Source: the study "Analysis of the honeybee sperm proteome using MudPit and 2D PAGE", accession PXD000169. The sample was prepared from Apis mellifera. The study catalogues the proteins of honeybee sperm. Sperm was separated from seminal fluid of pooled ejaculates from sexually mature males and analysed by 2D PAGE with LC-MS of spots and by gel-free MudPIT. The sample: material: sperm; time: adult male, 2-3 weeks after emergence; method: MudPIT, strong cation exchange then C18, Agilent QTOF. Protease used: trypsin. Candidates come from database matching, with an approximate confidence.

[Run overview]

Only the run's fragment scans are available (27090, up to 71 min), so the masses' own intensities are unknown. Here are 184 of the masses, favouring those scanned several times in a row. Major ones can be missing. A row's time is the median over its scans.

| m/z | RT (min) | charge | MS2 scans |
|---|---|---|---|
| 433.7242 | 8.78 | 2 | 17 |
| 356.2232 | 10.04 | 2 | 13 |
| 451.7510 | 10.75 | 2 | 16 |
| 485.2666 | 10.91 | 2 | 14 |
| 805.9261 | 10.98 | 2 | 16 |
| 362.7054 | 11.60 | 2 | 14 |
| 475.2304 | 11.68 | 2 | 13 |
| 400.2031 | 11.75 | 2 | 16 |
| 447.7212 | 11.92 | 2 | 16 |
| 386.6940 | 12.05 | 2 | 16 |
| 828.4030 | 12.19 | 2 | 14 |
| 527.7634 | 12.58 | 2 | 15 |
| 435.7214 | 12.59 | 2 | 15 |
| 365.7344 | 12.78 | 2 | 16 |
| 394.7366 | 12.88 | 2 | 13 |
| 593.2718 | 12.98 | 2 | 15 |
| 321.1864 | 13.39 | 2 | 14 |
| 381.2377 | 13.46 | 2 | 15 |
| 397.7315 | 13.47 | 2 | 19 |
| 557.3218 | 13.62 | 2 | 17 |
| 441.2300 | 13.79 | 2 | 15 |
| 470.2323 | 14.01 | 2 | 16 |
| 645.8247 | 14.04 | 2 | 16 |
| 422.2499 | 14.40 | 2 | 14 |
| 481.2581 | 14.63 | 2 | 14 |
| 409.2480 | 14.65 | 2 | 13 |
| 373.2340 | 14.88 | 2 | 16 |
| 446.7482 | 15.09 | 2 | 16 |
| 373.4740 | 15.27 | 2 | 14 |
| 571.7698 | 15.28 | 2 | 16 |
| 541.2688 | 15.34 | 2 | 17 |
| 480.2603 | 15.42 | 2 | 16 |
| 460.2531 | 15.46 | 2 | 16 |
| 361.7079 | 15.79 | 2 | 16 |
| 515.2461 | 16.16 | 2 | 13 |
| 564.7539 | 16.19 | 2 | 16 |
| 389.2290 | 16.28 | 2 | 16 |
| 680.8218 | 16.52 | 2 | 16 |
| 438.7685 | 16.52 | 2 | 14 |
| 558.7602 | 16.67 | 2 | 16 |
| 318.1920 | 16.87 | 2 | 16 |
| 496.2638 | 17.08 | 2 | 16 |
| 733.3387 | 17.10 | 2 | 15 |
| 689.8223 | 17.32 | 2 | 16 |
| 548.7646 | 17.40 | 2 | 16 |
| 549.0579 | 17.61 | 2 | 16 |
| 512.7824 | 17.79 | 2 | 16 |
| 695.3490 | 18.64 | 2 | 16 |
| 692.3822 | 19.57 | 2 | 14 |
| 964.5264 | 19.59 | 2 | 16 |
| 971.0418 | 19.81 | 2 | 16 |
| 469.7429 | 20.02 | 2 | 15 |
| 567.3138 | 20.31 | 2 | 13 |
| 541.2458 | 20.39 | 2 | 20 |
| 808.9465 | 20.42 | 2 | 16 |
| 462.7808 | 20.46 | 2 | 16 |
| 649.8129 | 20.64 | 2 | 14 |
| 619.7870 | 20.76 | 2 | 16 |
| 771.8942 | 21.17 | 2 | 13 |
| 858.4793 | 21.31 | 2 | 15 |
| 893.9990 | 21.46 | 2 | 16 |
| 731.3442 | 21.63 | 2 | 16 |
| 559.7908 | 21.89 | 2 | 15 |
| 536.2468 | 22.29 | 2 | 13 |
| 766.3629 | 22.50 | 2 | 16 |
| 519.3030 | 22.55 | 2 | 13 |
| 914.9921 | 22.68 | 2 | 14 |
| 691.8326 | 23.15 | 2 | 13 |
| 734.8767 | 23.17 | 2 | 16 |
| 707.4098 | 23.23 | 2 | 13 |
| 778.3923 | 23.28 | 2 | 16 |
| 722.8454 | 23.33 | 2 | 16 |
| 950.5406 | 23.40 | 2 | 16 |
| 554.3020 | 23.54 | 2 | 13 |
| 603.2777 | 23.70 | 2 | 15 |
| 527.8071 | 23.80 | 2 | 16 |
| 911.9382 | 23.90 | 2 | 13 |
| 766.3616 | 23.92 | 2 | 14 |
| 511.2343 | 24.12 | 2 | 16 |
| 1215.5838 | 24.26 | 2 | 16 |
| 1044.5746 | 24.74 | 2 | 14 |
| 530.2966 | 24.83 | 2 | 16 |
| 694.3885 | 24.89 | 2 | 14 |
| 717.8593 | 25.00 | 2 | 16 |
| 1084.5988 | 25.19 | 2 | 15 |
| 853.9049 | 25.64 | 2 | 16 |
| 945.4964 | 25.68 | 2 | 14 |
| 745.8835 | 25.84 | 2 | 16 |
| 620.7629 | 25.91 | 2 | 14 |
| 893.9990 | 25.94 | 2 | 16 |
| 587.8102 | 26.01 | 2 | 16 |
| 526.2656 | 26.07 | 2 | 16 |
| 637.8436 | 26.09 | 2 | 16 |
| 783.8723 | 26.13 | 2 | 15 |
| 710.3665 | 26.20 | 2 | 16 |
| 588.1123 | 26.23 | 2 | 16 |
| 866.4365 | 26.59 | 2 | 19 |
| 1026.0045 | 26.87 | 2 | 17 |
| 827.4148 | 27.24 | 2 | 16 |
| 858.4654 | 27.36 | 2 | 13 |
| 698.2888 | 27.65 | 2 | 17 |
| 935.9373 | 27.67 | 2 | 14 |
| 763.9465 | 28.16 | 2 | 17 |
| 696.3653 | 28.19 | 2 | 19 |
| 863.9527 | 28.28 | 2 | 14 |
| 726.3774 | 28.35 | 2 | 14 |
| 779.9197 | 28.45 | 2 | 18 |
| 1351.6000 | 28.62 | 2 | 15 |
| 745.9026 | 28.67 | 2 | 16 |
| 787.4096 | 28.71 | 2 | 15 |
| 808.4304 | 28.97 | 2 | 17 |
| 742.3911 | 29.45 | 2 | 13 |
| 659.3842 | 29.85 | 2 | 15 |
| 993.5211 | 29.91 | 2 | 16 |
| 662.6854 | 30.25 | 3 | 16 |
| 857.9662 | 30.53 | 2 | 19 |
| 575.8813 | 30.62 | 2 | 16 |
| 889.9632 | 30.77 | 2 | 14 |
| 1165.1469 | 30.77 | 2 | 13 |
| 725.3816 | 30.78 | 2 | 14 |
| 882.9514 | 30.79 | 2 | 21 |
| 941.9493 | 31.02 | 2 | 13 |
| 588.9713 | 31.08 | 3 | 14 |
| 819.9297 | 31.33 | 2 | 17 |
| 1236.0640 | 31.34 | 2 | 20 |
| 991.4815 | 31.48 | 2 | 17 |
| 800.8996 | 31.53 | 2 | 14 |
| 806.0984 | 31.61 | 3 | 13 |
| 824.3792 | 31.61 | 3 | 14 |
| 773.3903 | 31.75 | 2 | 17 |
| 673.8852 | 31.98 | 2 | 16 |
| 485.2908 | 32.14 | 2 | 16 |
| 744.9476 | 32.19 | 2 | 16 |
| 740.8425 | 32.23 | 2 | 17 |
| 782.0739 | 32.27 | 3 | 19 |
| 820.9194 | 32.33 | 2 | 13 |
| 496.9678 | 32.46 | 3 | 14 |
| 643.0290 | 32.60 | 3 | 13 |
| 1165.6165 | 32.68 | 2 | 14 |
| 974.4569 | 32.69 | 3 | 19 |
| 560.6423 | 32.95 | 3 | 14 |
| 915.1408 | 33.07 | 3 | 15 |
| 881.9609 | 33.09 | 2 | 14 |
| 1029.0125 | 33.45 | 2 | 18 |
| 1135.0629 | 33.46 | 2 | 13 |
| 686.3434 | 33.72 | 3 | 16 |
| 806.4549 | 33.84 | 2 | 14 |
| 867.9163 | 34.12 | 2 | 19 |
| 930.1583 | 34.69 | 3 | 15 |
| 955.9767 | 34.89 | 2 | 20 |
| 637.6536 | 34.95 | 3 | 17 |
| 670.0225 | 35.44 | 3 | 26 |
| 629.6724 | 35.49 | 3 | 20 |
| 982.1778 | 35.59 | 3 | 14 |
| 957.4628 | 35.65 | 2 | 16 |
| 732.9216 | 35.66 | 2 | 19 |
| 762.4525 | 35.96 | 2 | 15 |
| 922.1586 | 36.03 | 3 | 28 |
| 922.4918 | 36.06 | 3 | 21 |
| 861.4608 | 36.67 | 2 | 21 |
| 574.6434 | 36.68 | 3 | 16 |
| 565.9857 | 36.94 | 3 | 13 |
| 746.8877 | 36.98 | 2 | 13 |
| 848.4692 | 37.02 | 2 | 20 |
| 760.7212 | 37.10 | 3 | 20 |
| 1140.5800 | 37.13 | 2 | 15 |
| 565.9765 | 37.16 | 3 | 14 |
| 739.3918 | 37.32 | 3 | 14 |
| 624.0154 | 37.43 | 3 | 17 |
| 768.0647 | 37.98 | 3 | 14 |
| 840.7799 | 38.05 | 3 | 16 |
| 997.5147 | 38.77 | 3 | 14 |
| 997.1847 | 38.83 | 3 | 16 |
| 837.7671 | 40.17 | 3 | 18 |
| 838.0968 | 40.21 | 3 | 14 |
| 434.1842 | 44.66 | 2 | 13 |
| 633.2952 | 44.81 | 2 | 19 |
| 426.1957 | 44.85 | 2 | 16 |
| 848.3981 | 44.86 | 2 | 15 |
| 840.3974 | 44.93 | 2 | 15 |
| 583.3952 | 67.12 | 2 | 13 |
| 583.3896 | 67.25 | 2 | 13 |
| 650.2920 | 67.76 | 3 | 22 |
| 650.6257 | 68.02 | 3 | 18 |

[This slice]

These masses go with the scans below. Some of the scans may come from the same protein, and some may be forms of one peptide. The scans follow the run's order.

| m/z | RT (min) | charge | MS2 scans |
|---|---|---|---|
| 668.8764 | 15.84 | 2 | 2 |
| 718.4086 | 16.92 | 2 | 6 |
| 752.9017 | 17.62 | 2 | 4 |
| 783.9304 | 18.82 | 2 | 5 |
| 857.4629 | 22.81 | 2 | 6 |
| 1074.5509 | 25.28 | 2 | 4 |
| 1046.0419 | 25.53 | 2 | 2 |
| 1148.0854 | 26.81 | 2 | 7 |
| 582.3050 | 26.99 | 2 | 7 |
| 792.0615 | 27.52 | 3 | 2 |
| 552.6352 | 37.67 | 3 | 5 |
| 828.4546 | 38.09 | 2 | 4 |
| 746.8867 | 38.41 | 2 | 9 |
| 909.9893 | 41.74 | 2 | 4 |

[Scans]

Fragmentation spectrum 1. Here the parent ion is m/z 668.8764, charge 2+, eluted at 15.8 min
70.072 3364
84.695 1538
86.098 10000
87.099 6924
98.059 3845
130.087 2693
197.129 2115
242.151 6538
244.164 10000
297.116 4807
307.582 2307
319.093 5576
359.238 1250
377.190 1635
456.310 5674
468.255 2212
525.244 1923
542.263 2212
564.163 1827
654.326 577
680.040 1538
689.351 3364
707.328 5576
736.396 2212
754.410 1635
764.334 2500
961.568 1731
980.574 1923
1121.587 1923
Peaks accounted for: 244.164 y2, 456.310 y4, 468.255 b4, 654.326 b6, 130.087 y1-NH3, 980.574 y10-NH3, 707.328 b7-H2O, 764.334 b8-H2O, 242.151 int. IQ, 86.098 imm L/I
Candidates, best first:
#1 EPIQGEAGVVIPK (moderate, 80%)

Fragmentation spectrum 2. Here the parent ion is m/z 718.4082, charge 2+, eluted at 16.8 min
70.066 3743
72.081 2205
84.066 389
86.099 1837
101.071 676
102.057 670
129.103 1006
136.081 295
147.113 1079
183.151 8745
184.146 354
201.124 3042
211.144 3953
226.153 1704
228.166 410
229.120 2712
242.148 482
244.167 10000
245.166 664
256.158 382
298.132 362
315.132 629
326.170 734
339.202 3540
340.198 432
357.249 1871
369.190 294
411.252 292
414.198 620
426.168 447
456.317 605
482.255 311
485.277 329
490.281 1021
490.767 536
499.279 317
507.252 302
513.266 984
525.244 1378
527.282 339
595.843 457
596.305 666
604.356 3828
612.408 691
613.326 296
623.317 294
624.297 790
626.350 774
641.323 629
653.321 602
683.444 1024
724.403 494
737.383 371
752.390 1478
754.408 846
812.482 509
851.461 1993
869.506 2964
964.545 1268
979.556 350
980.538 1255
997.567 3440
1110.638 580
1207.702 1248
Peaks accounted for: 147.113 y1, 244.167 y2, 357.249 y3, 456.317 y4, 612.408 y6, 683.444 y7, 812.482 y8, 869.506 y9, 997.567 y10, 499.279 y10^2, 1110.638 y11, 1207.702 y12, 604.356 y12^2, 229.120 b2, 326.170 b3, 129.103 y1-H2O, 226.153 y2-H2O, 979.556 y10-H2O, 490.281 y10-H2O^2, 490.767 y10-NH3^2, 595.843 y12-NH3^2, 201.124 a2, 183.151 int. PI-CO, 211.144 int. PI, 242.148 int. IQ, 315.132 int. QGE, 339.202 int. PIQ, 596.305 int. PIQGEA, 70.066 imm P, 72.081 imm V, 101.071 imm Q, 102.057 imm E, 245.166 y2 isotope
Candidates, best first:
#1 VEPIQGEAGVVIPK (very high, 99%)

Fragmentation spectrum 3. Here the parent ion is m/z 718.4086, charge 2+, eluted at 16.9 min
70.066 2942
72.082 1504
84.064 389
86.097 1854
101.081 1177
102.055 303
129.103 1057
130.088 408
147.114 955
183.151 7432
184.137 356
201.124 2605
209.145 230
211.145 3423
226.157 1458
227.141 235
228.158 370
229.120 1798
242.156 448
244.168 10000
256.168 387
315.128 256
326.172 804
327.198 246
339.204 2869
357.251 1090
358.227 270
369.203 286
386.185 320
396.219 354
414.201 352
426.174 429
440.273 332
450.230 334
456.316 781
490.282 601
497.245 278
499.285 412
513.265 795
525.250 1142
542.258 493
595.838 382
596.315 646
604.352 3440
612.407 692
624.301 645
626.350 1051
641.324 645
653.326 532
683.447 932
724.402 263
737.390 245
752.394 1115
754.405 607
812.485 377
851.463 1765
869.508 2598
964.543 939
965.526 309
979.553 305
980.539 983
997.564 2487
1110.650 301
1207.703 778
Same precursor as scan 2 and at about the same time. The peaks in common include scan 2's y7, y8, y9, y10, y10^2, y11, y12 and y12^2.
Peaks accounted for: 147.114 y1, 244.168 y2, 357.251 y3, 456.316 y4, 612.407 y6, 683.447 y7, 812.485 y8, 869.508 y9, 997.564 y10, 499.285 y10^2, 1110.650 y11, 1207.703 y12, 604.352 y12^2, 229.120 b2, 326.172 b3, 129.103 y1-H2O, 130.088 y1-NH3, 226.157 y2-H2O, 227.141 y2-NH3, 979.553 y10-H2O, 490.282 y10-H2O^2, 595.838 y12-NH3^2, 201.124 a2, 183.151 int. PI-CO, 211.145 int. PI, 256.168 int. GVV, 315.128 int. QGE, 327.198 int. AGVV, 339.204 int. PIQ, 396.219 int. PIQG, 70.066 imm P, 72.082 imm V, 86.097 imm L/I, 102.055 imm E
Candidates, best first:
#1 VEPIQGEAGVVIPK (very high, 99%)

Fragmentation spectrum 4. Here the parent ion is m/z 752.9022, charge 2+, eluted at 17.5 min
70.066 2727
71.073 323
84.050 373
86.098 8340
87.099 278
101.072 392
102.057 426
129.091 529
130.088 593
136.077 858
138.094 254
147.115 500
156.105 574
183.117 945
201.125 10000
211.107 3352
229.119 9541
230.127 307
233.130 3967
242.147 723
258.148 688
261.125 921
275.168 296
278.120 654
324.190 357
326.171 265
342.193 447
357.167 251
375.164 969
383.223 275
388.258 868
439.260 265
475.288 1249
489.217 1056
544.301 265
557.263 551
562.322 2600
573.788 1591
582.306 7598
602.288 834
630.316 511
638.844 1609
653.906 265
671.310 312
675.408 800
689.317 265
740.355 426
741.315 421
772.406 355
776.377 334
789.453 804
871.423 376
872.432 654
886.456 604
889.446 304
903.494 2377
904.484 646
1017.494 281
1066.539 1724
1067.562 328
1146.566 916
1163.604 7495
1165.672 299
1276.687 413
Peaks accounted for: 147.115 y1, 275.168 y2, 388.258 y3, 475.288 y4, 562.322 y5, 675.408 y6, 789.453 y7, 903.494 y8, 1066.539 y9, 1163.604 y10, 582.306 y10^2, 1276.687 y11, 638.844 y11^2, 229.119 b2, 342.193 b3, 439.260 b4, 130.088 y1-NH3, 258.148 y2-NH3, 544.301 y5-H2O, 772.406 y7-NH3, 886.456 y8-NH3, 1146.566 y10-NH3, 573.788 y10-NH3^2, 211.107 b2-H2O, 324.190 b3-H2O, 102.057 a1, 201.125 a2, 233.130 int. PY-CO, 242.147 int. LQ, 261.125 int. PY, 375.164 int. PYN, 489.217 int. PYNN, 602.288 int. PYNNL, 689.317 int. PYNNLS, 70.066 imm P, 86.098 imm L/I, 101.072 imm Q, 136.077 imm Y, 87.099 imm L/I isotope, 230.127 b2 isotope, 904.484 y8 isotope
Candidates, best first:
#1 EVIPYNNLSSLQK (very high, 99%)

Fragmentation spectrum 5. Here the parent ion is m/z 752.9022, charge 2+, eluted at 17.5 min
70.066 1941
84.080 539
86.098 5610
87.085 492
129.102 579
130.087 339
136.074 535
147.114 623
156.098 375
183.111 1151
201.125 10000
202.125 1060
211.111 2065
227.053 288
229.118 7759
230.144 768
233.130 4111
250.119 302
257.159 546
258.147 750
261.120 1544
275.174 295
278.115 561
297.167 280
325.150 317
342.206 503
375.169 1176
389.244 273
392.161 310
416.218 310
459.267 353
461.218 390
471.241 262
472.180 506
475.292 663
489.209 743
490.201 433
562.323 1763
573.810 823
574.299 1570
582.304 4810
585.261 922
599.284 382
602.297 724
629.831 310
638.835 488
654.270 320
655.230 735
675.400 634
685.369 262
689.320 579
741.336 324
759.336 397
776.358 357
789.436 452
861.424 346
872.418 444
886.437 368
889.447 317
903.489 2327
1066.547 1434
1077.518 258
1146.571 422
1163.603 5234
The same precursor as scan 4 and at about the same time. The peaks in common include scan 4's y5, y6, y7, y8, y9, y10, y10^2 and y11^2.
Peaks accounted for: 147.114 y1, 275.174 y2, 475.292 y4, 562.323 y5, 675.400 y6, 789.436 y7, 903.489 y8, 1066.547 y9, 1163.603 y10, 582.304 y10^2, 638.835 y11^2, 229.118 b2, 342.206 b3, 602.297 b5, 129.102 y1-H2O, 130.087 y1-NH3, 257.159 y2-H2O, 258.147 y2-NH3, 886.437 y8-NH3, 1146.571 y10-NH3, 573.810 y10-NH3^2, 629.831 y11-H2O^2, 211.111 b2-H2O, 201.125 a2, 233.130 int. PY-CO, 250.119 int. YN-CO, 261.120 int. PY, 278.115 int. YN, 375.169 int. PYN, 392.161 int. YNN, 416.218 int. SSLQ, 489.209 int. PYNN, 689.320 int. PYNNLS, 70.066 imm P, 84.080 imm K-NH3, 86.098 imm L/I, 136.074 imm Y, 202.125 a2 isotope
Candidates, best first:
#1 EVIPYNNLSSLQK (very high, 99%)

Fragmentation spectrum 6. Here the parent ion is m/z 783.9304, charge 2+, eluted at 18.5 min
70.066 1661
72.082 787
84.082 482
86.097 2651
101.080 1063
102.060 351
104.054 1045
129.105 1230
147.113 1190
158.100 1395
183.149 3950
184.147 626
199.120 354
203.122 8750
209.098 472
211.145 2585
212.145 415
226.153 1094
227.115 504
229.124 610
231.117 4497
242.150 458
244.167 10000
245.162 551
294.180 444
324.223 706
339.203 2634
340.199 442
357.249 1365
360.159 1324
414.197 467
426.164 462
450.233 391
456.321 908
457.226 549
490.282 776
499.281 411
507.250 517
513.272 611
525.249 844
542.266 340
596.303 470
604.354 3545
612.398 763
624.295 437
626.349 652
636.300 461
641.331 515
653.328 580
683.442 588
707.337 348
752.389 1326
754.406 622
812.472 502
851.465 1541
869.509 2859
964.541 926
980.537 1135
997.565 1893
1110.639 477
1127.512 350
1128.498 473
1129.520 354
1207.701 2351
Against scan 3, the neutral mass is about 131.04 Da heavier. Shared peaks include that scan's y7, y8, y9, y10, y10^2, y11, y12 and y12^2. Moved by the same mass: scan 3's b2 to 360.159 (b3 here), b3 to 457.226 (b4 here).
Peaks accounted for: 147.113 y1, 244.167 y2, 357.249 y3, 456.321 y4, 612.398 y6, 683.442 y7, 812.472 y8, 869.509 y9, 997.565 y10, 499.281 y10^2, 1110.639 y11, 1207.701 y12, 604.354 y12^2, 231.117 b2, 360.159 b3, 457.226 b4, 129.105 y1-H2O, 226.153 y2-H2O, 980.537 y10-NH3, 490.282 y10-H2O^2, 203.122 a2, 183.149 int. PI-CO, 211.145 int. PI, 242.150 int. IQ, 339.203 int. PIQ, 596.303 int. PIQGEA, 70.066 imm P, 72.082 imm V, 84.082 imm K-NH3, 86.097 imm L/I, 104.054 imm M, 212.145 int. PI isotope
Candidates, best first:
#1 MVEPIQGEAGVVIPK (very high, 99%)

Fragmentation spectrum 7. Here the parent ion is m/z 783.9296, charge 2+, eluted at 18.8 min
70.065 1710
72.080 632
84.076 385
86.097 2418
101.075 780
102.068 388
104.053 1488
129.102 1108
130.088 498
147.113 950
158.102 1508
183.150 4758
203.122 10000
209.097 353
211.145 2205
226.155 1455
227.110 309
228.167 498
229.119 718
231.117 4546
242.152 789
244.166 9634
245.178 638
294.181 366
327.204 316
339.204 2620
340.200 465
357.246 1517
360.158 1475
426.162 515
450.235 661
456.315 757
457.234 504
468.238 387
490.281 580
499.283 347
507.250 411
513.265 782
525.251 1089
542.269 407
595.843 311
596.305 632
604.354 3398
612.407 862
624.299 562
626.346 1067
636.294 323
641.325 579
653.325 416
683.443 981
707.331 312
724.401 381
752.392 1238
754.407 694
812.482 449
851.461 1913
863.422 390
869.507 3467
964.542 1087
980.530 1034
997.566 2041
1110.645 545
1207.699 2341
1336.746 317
Same precursor as scan 6 and at about the same time. Shared peaks include scan 6's y7, y8, y9, y10, y10^2, y11, y12 and y12^2.
Peaks accounted for: 147.113 y1, 244.166 y2, 357.246 y3, 456.315 y4, 612.407 y6, 683.443 y7, 812.482 y8, 869.507 y9, 997.566 y10, 499.283 y10^2, 1110.645 y11, 1207.699 y12, 604.354 y12^2, 1336.746 y13, 231.117 b2, 360.158 b3, 129.102 y1-H2O, 130.088 y1-NH3, 226.155 y2-H2O, 980.530 y10-NH3, 490.281 y10-H2O^2, 595.843 y12-NH3^2, 203.122 a2, 183.150 int. PI-CO, 211.145 int. PI, 229.119 int. VE, 242.152 int. IQ, 327.204 int. AGVV, 339.204 int. PIQ, 468.238 int. EPIQ, 596.305 int. PIQGEA, 70.065 imm P, 72.080 imm V, 86.097 imm L/I, 104.053 imm M
Candidates, best first:
#1 MVEPIQGEAGVVIPK (very high, 99%)

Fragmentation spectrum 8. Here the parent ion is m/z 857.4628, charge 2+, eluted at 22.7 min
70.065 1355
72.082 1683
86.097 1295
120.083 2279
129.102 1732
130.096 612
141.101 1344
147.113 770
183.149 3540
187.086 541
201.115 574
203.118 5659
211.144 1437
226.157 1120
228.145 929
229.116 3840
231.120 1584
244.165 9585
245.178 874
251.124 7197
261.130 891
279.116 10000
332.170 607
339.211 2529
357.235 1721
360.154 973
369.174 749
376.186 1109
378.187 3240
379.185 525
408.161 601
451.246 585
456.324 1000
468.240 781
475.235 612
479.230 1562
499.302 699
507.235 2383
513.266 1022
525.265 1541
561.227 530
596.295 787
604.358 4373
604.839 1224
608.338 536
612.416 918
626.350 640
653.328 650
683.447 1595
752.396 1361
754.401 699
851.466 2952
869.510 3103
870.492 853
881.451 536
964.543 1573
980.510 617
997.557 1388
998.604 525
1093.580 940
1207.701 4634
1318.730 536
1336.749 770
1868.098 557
Relative to scan 6, the neutral mass is about 147.06 Da heavier. Shared peaks include scan 6's y1, y2, y4, y7, y9, y10, y12 and y12^2. Shifted by that mass: that scan's b2 to 378.187 (b3 here), b3 to 507.235 (b4 here).
Peaks accounted for: 147.113 y1, 244.165 y2, 456.324 y4, 612.416 y6, 683.447 y7, 869.510 y9, 997.557 y10, 499.302 y10^2, 1207.701 y12, 604.358 y12^2, 1336.749 y13, 279.116 b2, 378.187 b3, 507.235 b4, 129.102 y1-H2O, 226.157 y2-H2O, 1318.730 y13-H2O, 251.124 a2, 479.230 a4, 183.149 int. PI-CO, 203.118 int. MV-CO, 211.144 int. PI, 229.116 int. VE, 231.120 int. MV, 360.154 int. MVE, 468.240 int. EPIQ, 525.265 int. PIQGE, 70.065 imm P, 72.082 imm V, 86.097 imm L/I, 120.083 imm F, 379.185 b3 isotope
Candidates, best first:
#1 FMVEPIQGEAGVVIPK (very high, 99%)

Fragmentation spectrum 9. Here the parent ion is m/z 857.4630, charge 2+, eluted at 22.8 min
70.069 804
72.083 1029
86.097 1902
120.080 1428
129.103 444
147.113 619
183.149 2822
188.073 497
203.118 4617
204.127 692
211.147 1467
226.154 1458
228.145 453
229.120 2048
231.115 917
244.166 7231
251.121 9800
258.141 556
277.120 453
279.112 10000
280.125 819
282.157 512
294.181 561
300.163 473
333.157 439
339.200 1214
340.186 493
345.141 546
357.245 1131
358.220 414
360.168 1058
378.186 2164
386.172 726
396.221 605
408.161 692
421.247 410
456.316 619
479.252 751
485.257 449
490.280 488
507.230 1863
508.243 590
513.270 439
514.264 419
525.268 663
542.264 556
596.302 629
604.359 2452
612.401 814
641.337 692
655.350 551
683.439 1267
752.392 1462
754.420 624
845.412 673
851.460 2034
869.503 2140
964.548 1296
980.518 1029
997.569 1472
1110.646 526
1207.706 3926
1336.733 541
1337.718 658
Same precursor as scan 8 and at about the same time. Recurring here: that scan's y4, y6, y7, y9, y10, y12, y12^2 and y13.
Peaks accounted for: 147.113 y1, 244.166 y2, 357.245 y3, 456.316 y4, 612.401 y6, 683.439 y7, 869.503 y9, 997.569 y10, 1110.646 y11, 1207.706 y12, 604.359 y12^2, 1336.733 y13, 279.112 b2, 378.186 b3, 507.230 b4, 845.412 b7, 129.103 y1-H2O, 226.154 y2-H2O, 980.518 y10-NH3, 490.280 y10-H2O^2, 360.168 b3-H2O, 251.121 a2, 183.149 int. PI-CO, 203.118 int. MV-CO, 211.147 int. PI, 229.120 int. VE, 231.115 int. MV, 339.200 int. PIQ, 340.186 int. EPI, 396.221 int. PIQG, 525.268 int. PIQGE, 596.302 int. PIQGEA, 72.083 imm V, 86.097 imm L/I, 120.080 imm F, 1337.718 y13 isotope
Candidates, best first:
#1 FMVEPIQGEAGVVIPK (very high, 99%)

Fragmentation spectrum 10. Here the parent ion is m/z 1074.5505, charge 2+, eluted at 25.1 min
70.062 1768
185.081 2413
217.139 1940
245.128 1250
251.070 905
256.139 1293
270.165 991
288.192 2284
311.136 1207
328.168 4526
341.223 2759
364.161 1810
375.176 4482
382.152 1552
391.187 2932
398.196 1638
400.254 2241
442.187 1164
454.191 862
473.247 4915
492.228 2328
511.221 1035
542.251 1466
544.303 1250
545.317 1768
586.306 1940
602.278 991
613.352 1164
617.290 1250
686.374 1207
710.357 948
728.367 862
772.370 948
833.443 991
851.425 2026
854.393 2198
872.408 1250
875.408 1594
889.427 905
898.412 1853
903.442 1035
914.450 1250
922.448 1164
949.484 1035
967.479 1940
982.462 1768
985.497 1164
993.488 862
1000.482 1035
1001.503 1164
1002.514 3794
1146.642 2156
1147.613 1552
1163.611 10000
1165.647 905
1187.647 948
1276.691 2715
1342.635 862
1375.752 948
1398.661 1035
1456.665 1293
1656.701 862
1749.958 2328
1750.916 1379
Relative to scan 4, the neutral mass is about 643.30 Da heavier. Shared peaks include scan 4's y10 and y11. Moved by the same mass: that scan's b2 to 872.408 (b9 here), b3 to 985.497 (b10 here).
Peaks accounted for: 1163.611 y10, 1276.691 y11, 1375.752 y12, 1002.514 y18^2, 872.408 b9, 985.497 b10, 544.303 y5-H2O, 311.136 b4-H2O, 854.393 b9-H2O, 967.479 b10-H2O, 1342.635 b13-NH3, 1456.665 b14-NH3, 70.062 imm P
Candidates, best first:
#1 GSPSAPFEVIPYNNLSSLQK (low, 60%)

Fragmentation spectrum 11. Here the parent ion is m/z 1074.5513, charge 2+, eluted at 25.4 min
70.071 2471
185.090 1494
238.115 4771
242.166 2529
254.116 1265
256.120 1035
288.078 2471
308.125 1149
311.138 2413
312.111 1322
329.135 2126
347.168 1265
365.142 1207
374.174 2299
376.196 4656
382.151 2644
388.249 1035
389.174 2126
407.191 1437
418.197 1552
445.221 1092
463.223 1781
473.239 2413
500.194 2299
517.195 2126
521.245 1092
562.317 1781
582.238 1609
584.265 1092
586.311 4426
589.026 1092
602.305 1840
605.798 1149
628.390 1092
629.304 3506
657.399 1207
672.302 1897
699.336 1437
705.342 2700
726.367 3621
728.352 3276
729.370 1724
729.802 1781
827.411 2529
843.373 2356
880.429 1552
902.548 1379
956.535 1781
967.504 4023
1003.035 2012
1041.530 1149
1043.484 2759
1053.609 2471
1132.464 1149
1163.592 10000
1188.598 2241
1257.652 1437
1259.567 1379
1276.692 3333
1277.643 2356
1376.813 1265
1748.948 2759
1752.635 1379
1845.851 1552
Compared with scan 4, this peptide measures about 643.30 Da heavier. The peaks in common include scan 4's y3, y5, y10 and y11.
Peaks accounted for: 388.249 y3, 562.317 y5, 1163.592 y10, 1276.692 y11, 1748.948 y15, 329.135 b4, 657.399 y6-H2O, 311.138 b4-H2O, 967.504 b10-H2O, 374.174 int. PFE, 473.239 int. PFEV, 586.311 int. PFEVI
Candidates, best first:
#1 GSPSAPFEVIPYNNLSSLQK (high, 85%)

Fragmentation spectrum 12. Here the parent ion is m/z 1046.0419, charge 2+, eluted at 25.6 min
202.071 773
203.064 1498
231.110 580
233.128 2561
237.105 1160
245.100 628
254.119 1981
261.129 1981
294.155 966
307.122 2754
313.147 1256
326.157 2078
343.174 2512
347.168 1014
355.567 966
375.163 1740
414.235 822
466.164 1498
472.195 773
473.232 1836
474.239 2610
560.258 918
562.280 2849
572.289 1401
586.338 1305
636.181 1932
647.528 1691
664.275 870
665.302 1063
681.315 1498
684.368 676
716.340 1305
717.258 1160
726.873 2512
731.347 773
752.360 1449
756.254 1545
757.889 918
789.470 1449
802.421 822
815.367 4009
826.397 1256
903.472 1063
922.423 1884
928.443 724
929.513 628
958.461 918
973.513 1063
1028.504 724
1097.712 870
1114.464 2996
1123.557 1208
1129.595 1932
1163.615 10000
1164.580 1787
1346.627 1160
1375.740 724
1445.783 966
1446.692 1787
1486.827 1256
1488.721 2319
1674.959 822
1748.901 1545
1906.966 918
Relative to scan 5, this peptide measures about 586.28 Da heavier. Recurring here: that scan's y8 and y10. Shifted by that mass: that scan's y7 to 1375.740 (y12 here).
Peaks accounted for: 789.470 y7, 903.472 y8, 1163.615 y10, 1375.740 y12, 826.397 y14^2, 1748.901 y15, 1906.966 y17, 343.174 b4, 716.340 b7, 815.367 b8, 928.443 b9, 1486.827 y13-H2O, 254.119 b3-H2O, 375.163 int. PYN, 473.232 int. PFEV
Candidates, best first:
#1 SPSAPFEVIPYNNLSSLQK (moderate, 80%)

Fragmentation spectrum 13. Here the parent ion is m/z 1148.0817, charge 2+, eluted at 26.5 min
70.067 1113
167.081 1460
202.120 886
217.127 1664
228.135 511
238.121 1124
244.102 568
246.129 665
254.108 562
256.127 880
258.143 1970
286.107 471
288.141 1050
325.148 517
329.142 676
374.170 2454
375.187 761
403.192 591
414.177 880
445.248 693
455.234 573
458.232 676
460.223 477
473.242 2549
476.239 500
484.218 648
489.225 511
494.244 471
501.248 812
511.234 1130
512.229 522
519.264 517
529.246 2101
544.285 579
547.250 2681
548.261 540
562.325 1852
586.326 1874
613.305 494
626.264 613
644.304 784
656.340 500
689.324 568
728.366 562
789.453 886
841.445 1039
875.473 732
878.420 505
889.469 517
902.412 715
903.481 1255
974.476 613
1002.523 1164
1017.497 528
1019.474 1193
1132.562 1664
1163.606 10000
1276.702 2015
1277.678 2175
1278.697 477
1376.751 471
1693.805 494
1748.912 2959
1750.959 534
Relative to scan 11, this peptide measures about 147.06 Da heavier. Recurring here: scan 11's y5, y10, y11 and y15.
Peaks accounted for: 562.325 y5, 789.453 y7, 903.481 y8, 1163.606 y10, 1276.702 y11, 1748.912 y15, 1002.523 y18^2, 547.250 b6, 644.304 b7, 1019.474 b10, 1132.562 b11, 258.143 y2-NH3, 529.246 b6-H2O, 902.412 b9-H2O, 228.135 int. NL, 238.121 int. PSA-H2O, 256.127 int. PSA, 329.142 int. GSPS, 374.170 int. PFE, 403.192 int. SAPF, 473.242 int. PFEV, 586.326 int. PFEVI, 689.324 int. PYNNLS, 70.067 imm P, 548.261 b6 isotope
Candidates, best first:
#1 FGSPSAPFEVIPYNNLSSLQK (high, 90%)

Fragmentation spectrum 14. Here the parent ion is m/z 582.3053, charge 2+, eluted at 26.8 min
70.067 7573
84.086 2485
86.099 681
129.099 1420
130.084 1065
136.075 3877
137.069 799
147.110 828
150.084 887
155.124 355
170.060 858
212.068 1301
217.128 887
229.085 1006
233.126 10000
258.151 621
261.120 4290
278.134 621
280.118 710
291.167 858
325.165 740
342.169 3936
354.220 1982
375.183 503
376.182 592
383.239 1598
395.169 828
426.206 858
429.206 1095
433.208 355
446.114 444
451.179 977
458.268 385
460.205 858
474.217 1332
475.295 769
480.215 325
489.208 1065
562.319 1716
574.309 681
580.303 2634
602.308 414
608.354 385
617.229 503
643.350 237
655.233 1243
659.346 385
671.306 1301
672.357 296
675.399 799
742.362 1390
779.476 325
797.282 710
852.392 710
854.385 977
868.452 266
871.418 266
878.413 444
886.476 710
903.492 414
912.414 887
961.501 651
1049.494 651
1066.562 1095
Compared with scan 4, the neutral mass is about 341.19 Da lighter. The peaks in common include scan 4's y1, y4, y5, y6, y8 and y9.
Peaks accounted for: 147.110 y1, 475.295 y4, 562.319 y5, 675.399 y6, 903.492 y8, 1066.562 y9, 261.120 b2, 489.208 b4, 602.308 b5, 129.099 y1-H2O, 130.084 y1-NH3, 258.151 y2-NH3, 458.268 y4-NH3, 886.476 y8-NH3, 1049.494 y9-NH3, 671.306 b6-H2O, 871.418 b8-H2O, 233.126 a2, 429.206 int. NNLS, 70.067 imm P, 86.099 imm L/I, 136.075 imm Y
Candidates, best first:
#1 PYNNLSSLQK (very high, 99%)

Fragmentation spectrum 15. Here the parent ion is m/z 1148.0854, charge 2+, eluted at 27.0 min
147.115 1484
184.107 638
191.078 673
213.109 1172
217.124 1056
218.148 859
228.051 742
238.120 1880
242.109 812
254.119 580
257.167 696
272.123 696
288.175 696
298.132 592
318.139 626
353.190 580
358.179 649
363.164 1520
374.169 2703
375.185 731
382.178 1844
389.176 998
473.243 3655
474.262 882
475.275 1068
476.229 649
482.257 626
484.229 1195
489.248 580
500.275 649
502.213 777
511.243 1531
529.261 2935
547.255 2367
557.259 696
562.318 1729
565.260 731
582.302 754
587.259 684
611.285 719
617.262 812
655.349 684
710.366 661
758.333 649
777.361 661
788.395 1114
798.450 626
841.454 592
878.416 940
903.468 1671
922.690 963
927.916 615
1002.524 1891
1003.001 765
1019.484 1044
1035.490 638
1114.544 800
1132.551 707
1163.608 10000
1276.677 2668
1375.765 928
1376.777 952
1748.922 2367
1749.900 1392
Same precursor as scan 13. Shared peaks include scan 13's b10, b11, y5, y8, y10, y11, y15 and y18^2.
Peaks accounted for: 147.115 y1, 475.275 y4, 562.318 y5, 903.468 y8, 1163.608 y10, 582.302 y10^2, 1276.677 y11, 1375.765 y12, 1748.922 y15, 1002.524 y18^2, 389.176 b4, 476.229 b5, 547.255 b6, 1019.484 b10, 1132.551 b11, 529.261 b6-H2O, 1114.544 b11-H2O, 242.109 int. GSP, 272.123 int. SPS, 374.169 int. PFE, 473.243 int. PFEV, 1376.777 y12 isotope, 1749.900 y15 isotope
Candidates, best first:
#1 FGSPSAPFEVIPYNNLSSLQK (very high, 99%)

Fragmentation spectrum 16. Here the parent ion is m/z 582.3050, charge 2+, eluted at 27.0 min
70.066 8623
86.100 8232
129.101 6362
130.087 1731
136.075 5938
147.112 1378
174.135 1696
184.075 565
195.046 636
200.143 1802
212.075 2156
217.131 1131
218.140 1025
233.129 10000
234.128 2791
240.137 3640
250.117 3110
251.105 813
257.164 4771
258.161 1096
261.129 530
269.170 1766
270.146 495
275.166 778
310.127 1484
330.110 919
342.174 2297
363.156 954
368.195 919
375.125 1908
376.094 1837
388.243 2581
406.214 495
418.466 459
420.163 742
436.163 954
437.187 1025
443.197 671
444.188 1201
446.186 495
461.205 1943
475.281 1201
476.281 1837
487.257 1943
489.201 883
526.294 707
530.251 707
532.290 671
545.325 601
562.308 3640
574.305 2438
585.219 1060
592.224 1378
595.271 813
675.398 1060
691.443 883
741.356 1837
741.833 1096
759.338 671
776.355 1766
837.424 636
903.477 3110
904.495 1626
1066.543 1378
The same precursor as scan 14 and at about the same time. Shared peaks include that scan's b4, y1, y5, y6, y8 and y9.
Peaks accounted for: 147.112 y1, 275.166 y2, 388.243 y3, 475.281 y4, 562.308 y5, 675.398 y6, 903.477 y8, 1066.543 y9, 261.129 b2, 489.201 b4, 776.355 b7, 129.101 y1-H2O, 130.087 y1-NH3, 759.338 b7-NH3, 233.129 a2, 461.205 a4, 342.174 int. NNL, 70.066 imm P, 136.075 imm Y, 234.128 a2 isotope, 904.495 y8 isotope
Candidates, best first:
#1 PYNNLSSLQK (very high, 99%)

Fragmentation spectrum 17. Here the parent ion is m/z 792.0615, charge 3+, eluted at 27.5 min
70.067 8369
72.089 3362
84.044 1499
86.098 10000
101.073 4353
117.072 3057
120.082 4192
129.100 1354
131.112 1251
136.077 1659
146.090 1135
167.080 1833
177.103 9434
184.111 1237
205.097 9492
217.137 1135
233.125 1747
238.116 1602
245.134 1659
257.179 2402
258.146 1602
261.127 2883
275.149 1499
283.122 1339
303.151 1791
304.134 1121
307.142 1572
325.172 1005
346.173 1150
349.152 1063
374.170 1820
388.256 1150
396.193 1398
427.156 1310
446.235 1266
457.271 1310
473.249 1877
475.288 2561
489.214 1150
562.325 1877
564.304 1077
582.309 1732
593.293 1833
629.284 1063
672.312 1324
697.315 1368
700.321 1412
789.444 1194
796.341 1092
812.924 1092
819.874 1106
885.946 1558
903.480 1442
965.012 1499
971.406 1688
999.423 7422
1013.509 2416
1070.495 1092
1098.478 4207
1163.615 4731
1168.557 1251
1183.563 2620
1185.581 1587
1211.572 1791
Compared with scan 15, the neutral mass is about 79.01 Da heavier. The peaks in common include that scan's y5, y8, y10 and y10^2. Shifted by that mass: that scan's b10 to 1098.478 (b11 here), b11 to 1211.572 (b12 here).
Peaks accounted for: 388.256 y3, 475.288 y4, 562.325 y5, 789.444 y7, 903.480 y8, 1163.615 y10, 582.309 y10^2, 885.946 y15^2, 965.012 y17^2, 1013.509 y18^2, 205.097 b2, 349.152 b4, 999.423 b10, 1098.478 b11, 1211.572 b12, 129.100 y1-H2O, 258.146 y2-NH3, 457.271 y4-H2O, 177.103 a2, 1070.495 a11, 1183.563 a12, 233.125 int. PY-CO, 261.127 int. PY, 489.214 int. PYNN, 70.067 imm P, 84.044 imm Q-NH3, 86.098 imm L/I, 101.073 imm Q, 120.082 imm F, 136.077 imm Y
Candidates, best first:
#1 GFGSPSAPFEVIPYNNLSSLQK, carrying a sodium ion in place of a proton (+21.982 Da) at an undetermined site (high, 90%)

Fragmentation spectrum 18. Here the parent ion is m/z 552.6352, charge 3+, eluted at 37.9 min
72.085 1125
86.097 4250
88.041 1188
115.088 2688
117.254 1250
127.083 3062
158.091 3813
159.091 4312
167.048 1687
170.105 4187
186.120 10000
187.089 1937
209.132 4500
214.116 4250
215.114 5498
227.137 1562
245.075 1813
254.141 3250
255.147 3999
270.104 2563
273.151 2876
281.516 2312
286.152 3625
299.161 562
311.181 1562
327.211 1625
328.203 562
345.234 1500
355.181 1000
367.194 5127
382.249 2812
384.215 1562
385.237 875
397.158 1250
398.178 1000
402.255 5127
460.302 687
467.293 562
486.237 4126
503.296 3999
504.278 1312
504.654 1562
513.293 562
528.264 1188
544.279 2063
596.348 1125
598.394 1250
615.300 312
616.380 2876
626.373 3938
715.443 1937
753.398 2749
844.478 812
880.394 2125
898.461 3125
Peaks accounted for: 345.234 y3, 402.255 y4, 503.296 y5, 616.380 y6, 715.443 y7, 844.478 y8, 214.116 b2, 327.211 b3, 513.293 b4, 626.373 b5, 158.091 y1-NH3, 215.114 y2-NH3, 328.203 y3-NH3, 385.237 y4-NH3, 598.394 y6-H2O, 186.120 a2, 245.075 int. DE, 486.237 int. WIAD, 86.097 imm L/I, 88.041 imm D, 159.091 imm W
Candidates, best first:
#1 NVLWIADEVLTGLGR (high, 90%)

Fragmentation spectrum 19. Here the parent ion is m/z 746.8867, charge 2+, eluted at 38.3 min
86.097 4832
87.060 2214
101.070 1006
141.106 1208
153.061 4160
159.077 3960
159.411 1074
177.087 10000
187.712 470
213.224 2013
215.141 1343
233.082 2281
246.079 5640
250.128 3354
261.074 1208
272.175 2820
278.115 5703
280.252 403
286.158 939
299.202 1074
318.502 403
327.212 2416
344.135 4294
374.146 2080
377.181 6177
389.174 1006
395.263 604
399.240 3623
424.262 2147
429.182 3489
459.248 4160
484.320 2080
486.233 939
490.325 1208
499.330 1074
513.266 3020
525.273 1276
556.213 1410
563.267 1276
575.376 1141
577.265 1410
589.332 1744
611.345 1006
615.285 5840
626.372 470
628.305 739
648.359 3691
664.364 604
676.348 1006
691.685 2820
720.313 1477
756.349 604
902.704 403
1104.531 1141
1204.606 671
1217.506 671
Peaks accounted for: 177.087 y2, 278.115 b2, 377.181 b3, 676.348 b5, 1104.531 b9, 159.077 y2-H2O, 648.359 a5, 399.240 int. VLW, 486.233 int. WIAD, 86.097 imm L/I
Candidates, best first:
#1 YNVLWIADEVLTG (high, 90%)

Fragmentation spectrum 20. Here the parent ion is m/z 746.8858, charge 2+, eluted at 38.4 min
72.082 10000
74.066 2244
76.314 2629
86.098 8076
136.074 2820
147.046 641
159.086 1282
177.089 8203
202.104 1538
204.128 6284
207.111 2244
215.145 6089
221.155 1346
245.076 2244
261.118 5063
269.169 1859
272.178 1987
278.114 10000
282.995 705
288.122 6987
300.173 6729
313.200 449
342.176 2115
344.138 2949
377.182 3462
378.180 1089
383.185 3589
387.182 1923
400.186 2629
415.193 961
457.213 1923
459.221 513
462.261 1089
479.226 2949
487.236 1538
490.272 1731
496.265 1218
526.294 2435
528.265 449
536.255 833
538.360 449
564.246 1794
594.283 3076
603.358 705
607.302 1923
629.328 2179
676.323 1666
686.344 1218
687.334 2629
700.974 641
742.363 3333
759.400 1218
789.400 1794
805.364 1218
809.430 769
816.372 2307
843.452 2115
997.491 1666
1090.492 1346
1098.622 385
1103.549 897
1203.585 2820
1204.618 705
Same precursor as scan 19 and at about the same time. Shared peaks include scan 19's b2, b3 and y2.
Peaks accounted for: 177.089 y2, 278.114 b2, 377.182 b3, 490.272 b4, 676.323 b5, 789.400 b6, 1203.585 b10, 686.344 y7-H2O, 1098.622 y10-H2O, 843.452 b7-NH3, 72.082 imm V, 86.098 imm L/I, 136.074 imm Y, 378.180 b3 isotope
Candidates, best first:
#1 YNVLWIADEVLTG (very high, 99%)

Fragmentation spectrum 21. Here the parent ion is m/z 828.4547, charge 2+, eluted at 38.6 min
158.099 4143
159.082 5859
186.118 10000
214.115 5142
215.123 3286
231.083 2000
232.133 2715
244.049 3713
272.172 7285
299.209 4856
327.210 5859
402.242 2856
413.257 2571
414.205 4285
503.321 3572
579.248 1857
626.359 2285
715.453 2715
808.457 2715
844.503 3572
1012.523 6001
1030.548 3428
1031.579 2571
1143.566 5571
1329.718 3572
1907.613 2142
Same neutral mass as scan 18, at another charge. Recurring here: scan 18's b2, b3, b5 and y7.
Peaks accounted for: 232.133 y2, 402.242 y4, 715.453 y7, 844.503 y8, 1030.548 y10, 1329.718 y12, 214.115 b2, 327.210 b3, 626.359 b5, 1012.523 y10-H2O, 186.118 a2, 299.209 a3, 413.257 int. LWI
Candidates, best first:
#1 NVLWIADEVLTGLGR (very high, 99%)

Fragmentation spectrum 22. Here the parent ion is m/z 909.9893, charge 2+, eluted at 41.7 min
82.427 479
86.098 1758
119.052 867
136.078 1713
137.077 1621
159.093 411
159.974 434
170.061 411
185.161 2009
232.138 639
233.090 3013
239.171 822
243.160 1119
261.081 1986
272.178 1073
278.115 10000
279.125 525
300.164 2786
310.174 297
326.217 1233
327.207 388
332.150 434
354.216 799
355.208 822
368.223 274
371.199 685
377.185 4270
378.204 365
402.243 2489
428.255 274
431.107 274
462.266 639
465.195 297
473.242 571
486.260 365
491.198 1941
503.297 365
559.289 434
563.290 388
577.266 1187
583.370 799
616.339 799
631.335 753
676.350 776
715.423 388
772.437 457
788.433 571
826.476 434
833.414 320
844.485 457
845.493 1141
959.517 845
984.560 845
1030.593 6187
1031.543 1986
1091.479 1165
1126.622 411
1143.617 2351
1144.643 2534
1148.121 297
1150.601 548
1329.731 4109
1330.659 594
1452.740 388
Compared with scan 21, the neutral mass is about 163.07 Da heavier. Shared peaks include scan 21's y2, y4, y8 and y12. Moved by the same mass: that scan's b2 to 377.185 (b3 here).
Peaks accounted for: 232.138 y2, 402.243 y4, 503.297 y5, 715.423 y7, 844.485 y8, 959.517 y9, 1030.593 y10, 1143.617 y11, 1329.731 y12, 278.115 b2, 377.185 b3, 676.350 b5, 486.260 y5-NH3, 826.476 y8-H2O, 1126.622 y11-NH3, 261.081 b2-NH3, 473.242 b4-NH3, 327.207 int. NVL, 86.098 imm L/I, 136.078 imm Y, 159.093 imm W
Candidates, best first:
#1 YNVLWIADEVLTGLGR (very high, 99%)

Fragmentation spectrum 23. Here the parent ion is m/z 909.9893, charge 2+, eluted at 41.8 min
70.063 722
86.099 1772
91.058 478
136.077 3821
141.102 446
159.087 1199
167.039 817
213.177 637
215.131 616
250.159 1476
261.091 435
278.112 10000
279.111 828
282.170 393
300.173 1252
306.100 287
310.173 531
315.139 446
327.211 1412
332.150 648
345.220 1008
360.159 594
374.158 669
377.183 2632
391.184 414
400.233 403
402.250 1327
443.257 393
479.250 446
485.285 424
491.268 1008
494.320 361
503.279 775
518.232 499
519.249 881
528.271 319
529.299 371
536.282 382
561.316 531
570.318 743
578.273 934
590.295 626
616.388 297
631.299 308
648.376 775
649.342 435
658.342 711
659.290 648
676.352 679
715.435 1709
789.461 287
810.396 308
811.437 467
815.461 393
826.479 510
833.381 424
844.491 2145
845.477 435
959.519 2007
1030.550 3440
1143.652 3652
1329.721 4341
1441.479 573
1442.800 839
Same precursor as scan 22 and at about the same time. The peaks in common include that scan's b2, b3, b5, y4, y7, y8, y9 and y12.
Peaks accounted for: 345.220 y3, 402.250 y4, 503.279 y5, 616.388 y6, 715.435 y7, 844.491 y8, 959.519 y9, 1030.550 y10, 1143.652 y11, 1329.721 y12, 1442.800 y13, 278.112 b2, 377.183 b3, 676.352 b5, 327.211 y3-H2O, 485.285 y5-H2O, 826.479 y8-H2O, 261.091 b2-NH3, 360.159 b3-NH3, 658.342 b5-H2O, 300.173 int. LW, 443.257 int. EVLT, 86.099 imm L/I, 136.077 imm Y, 279.111 b2 isotope
Candidates, best first:
#1 YNVLWIADEVLTGLGR (very high, 99%)

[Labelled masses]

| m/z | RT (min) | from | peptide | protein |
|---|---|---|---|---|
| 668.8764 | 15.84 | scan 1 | EPIQGEAGVVIPK (uncertain) | Ornithine aminotransferase, mitochondrial (A0A7M7IW91), if the peptide is right |
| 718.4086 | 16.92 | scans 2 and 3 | VEPIQGEAGVVIPK | Ornithine aminotransferase, mitochondrial (A0A7M7IW91) |
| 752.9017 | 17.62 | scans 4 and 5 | EVIPYNNLSSLQK | Ornithine aminotransferase, mitochondrial (A0A7M7IW91) |
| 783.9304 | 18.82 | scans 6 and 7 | MVEPIQGEAGVVIPK | Ornithine aminotransferase, mitochondrial (A0A7M7IW91) |
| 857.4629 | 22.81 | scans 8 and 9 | FMVEPIQGEAGVVIPK | Ornithine aminotransferase, mitochondrial (A0A7M7IW91) |
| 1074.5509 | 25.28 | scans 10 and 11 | GSPSAPFEVIPYNNLSSLQK | Ornithine aminotransferase, mitochondrial (A0A7M7IW91) |
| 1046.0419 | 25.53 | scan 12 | SPSAPFEVIPYNNLSSLQK (uncertain) | Ornithine aminotransferase, mitochondrial (A0A7M7IW91), if the peptide is right |
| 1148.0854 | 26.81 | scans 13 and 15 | FGSPSAPFEVIPYNNLSSLQK | Ornithine aminotransferase, mitochondrial (A0A7M7IW91) |
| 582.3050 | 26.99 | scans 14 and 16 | PYNNLSSLQK | Ornithine aminotransferase, mitochondrial (A0A7M7IW91) |
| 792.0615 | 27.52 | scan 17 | GFGSPSAPFEVIPYNNLSSLQK with a sodium ion in place of a proton (+21.982 Da); the site is not settled | Ornithine aminotransferase, mitochondrial (A0A7M7IW91) |
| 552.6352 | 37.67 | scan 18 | NVLWIADEVLTGLGR | Ornithine aminotransferase, mitochondrial (A0A7M7IW91) |
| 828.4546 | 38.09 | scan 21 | NVLWIADEVLTGLGR | Ornithine aminotransferase, mitochondrial (A0A7M7IW91) |
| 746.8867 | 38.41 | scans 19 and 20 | YNVLWIADEVLTG | Ornithine aminotransferase, mitochondrial (A0A7M7IW91) |
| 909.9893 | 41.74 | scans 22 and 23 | YNVLWIADEVLTGLGR | Ornithine aminotransferase, mitochondrial (A0A7M7IW91) |

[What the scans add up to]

- Scans 2, 3, 4, 5, 6, 7, 8, 9, 11, 13, 14, 15, 16, 17, 18, 19, 20, 21, 22 and 23: 11 peptides of Ornithine aminotransferase, mitochondrial (410582, A0A7M7IW91). These scans cover residues 246-267, 277-292 and 306-321 of its 490 residues. Scans 1, 10 and 12 may belong here too.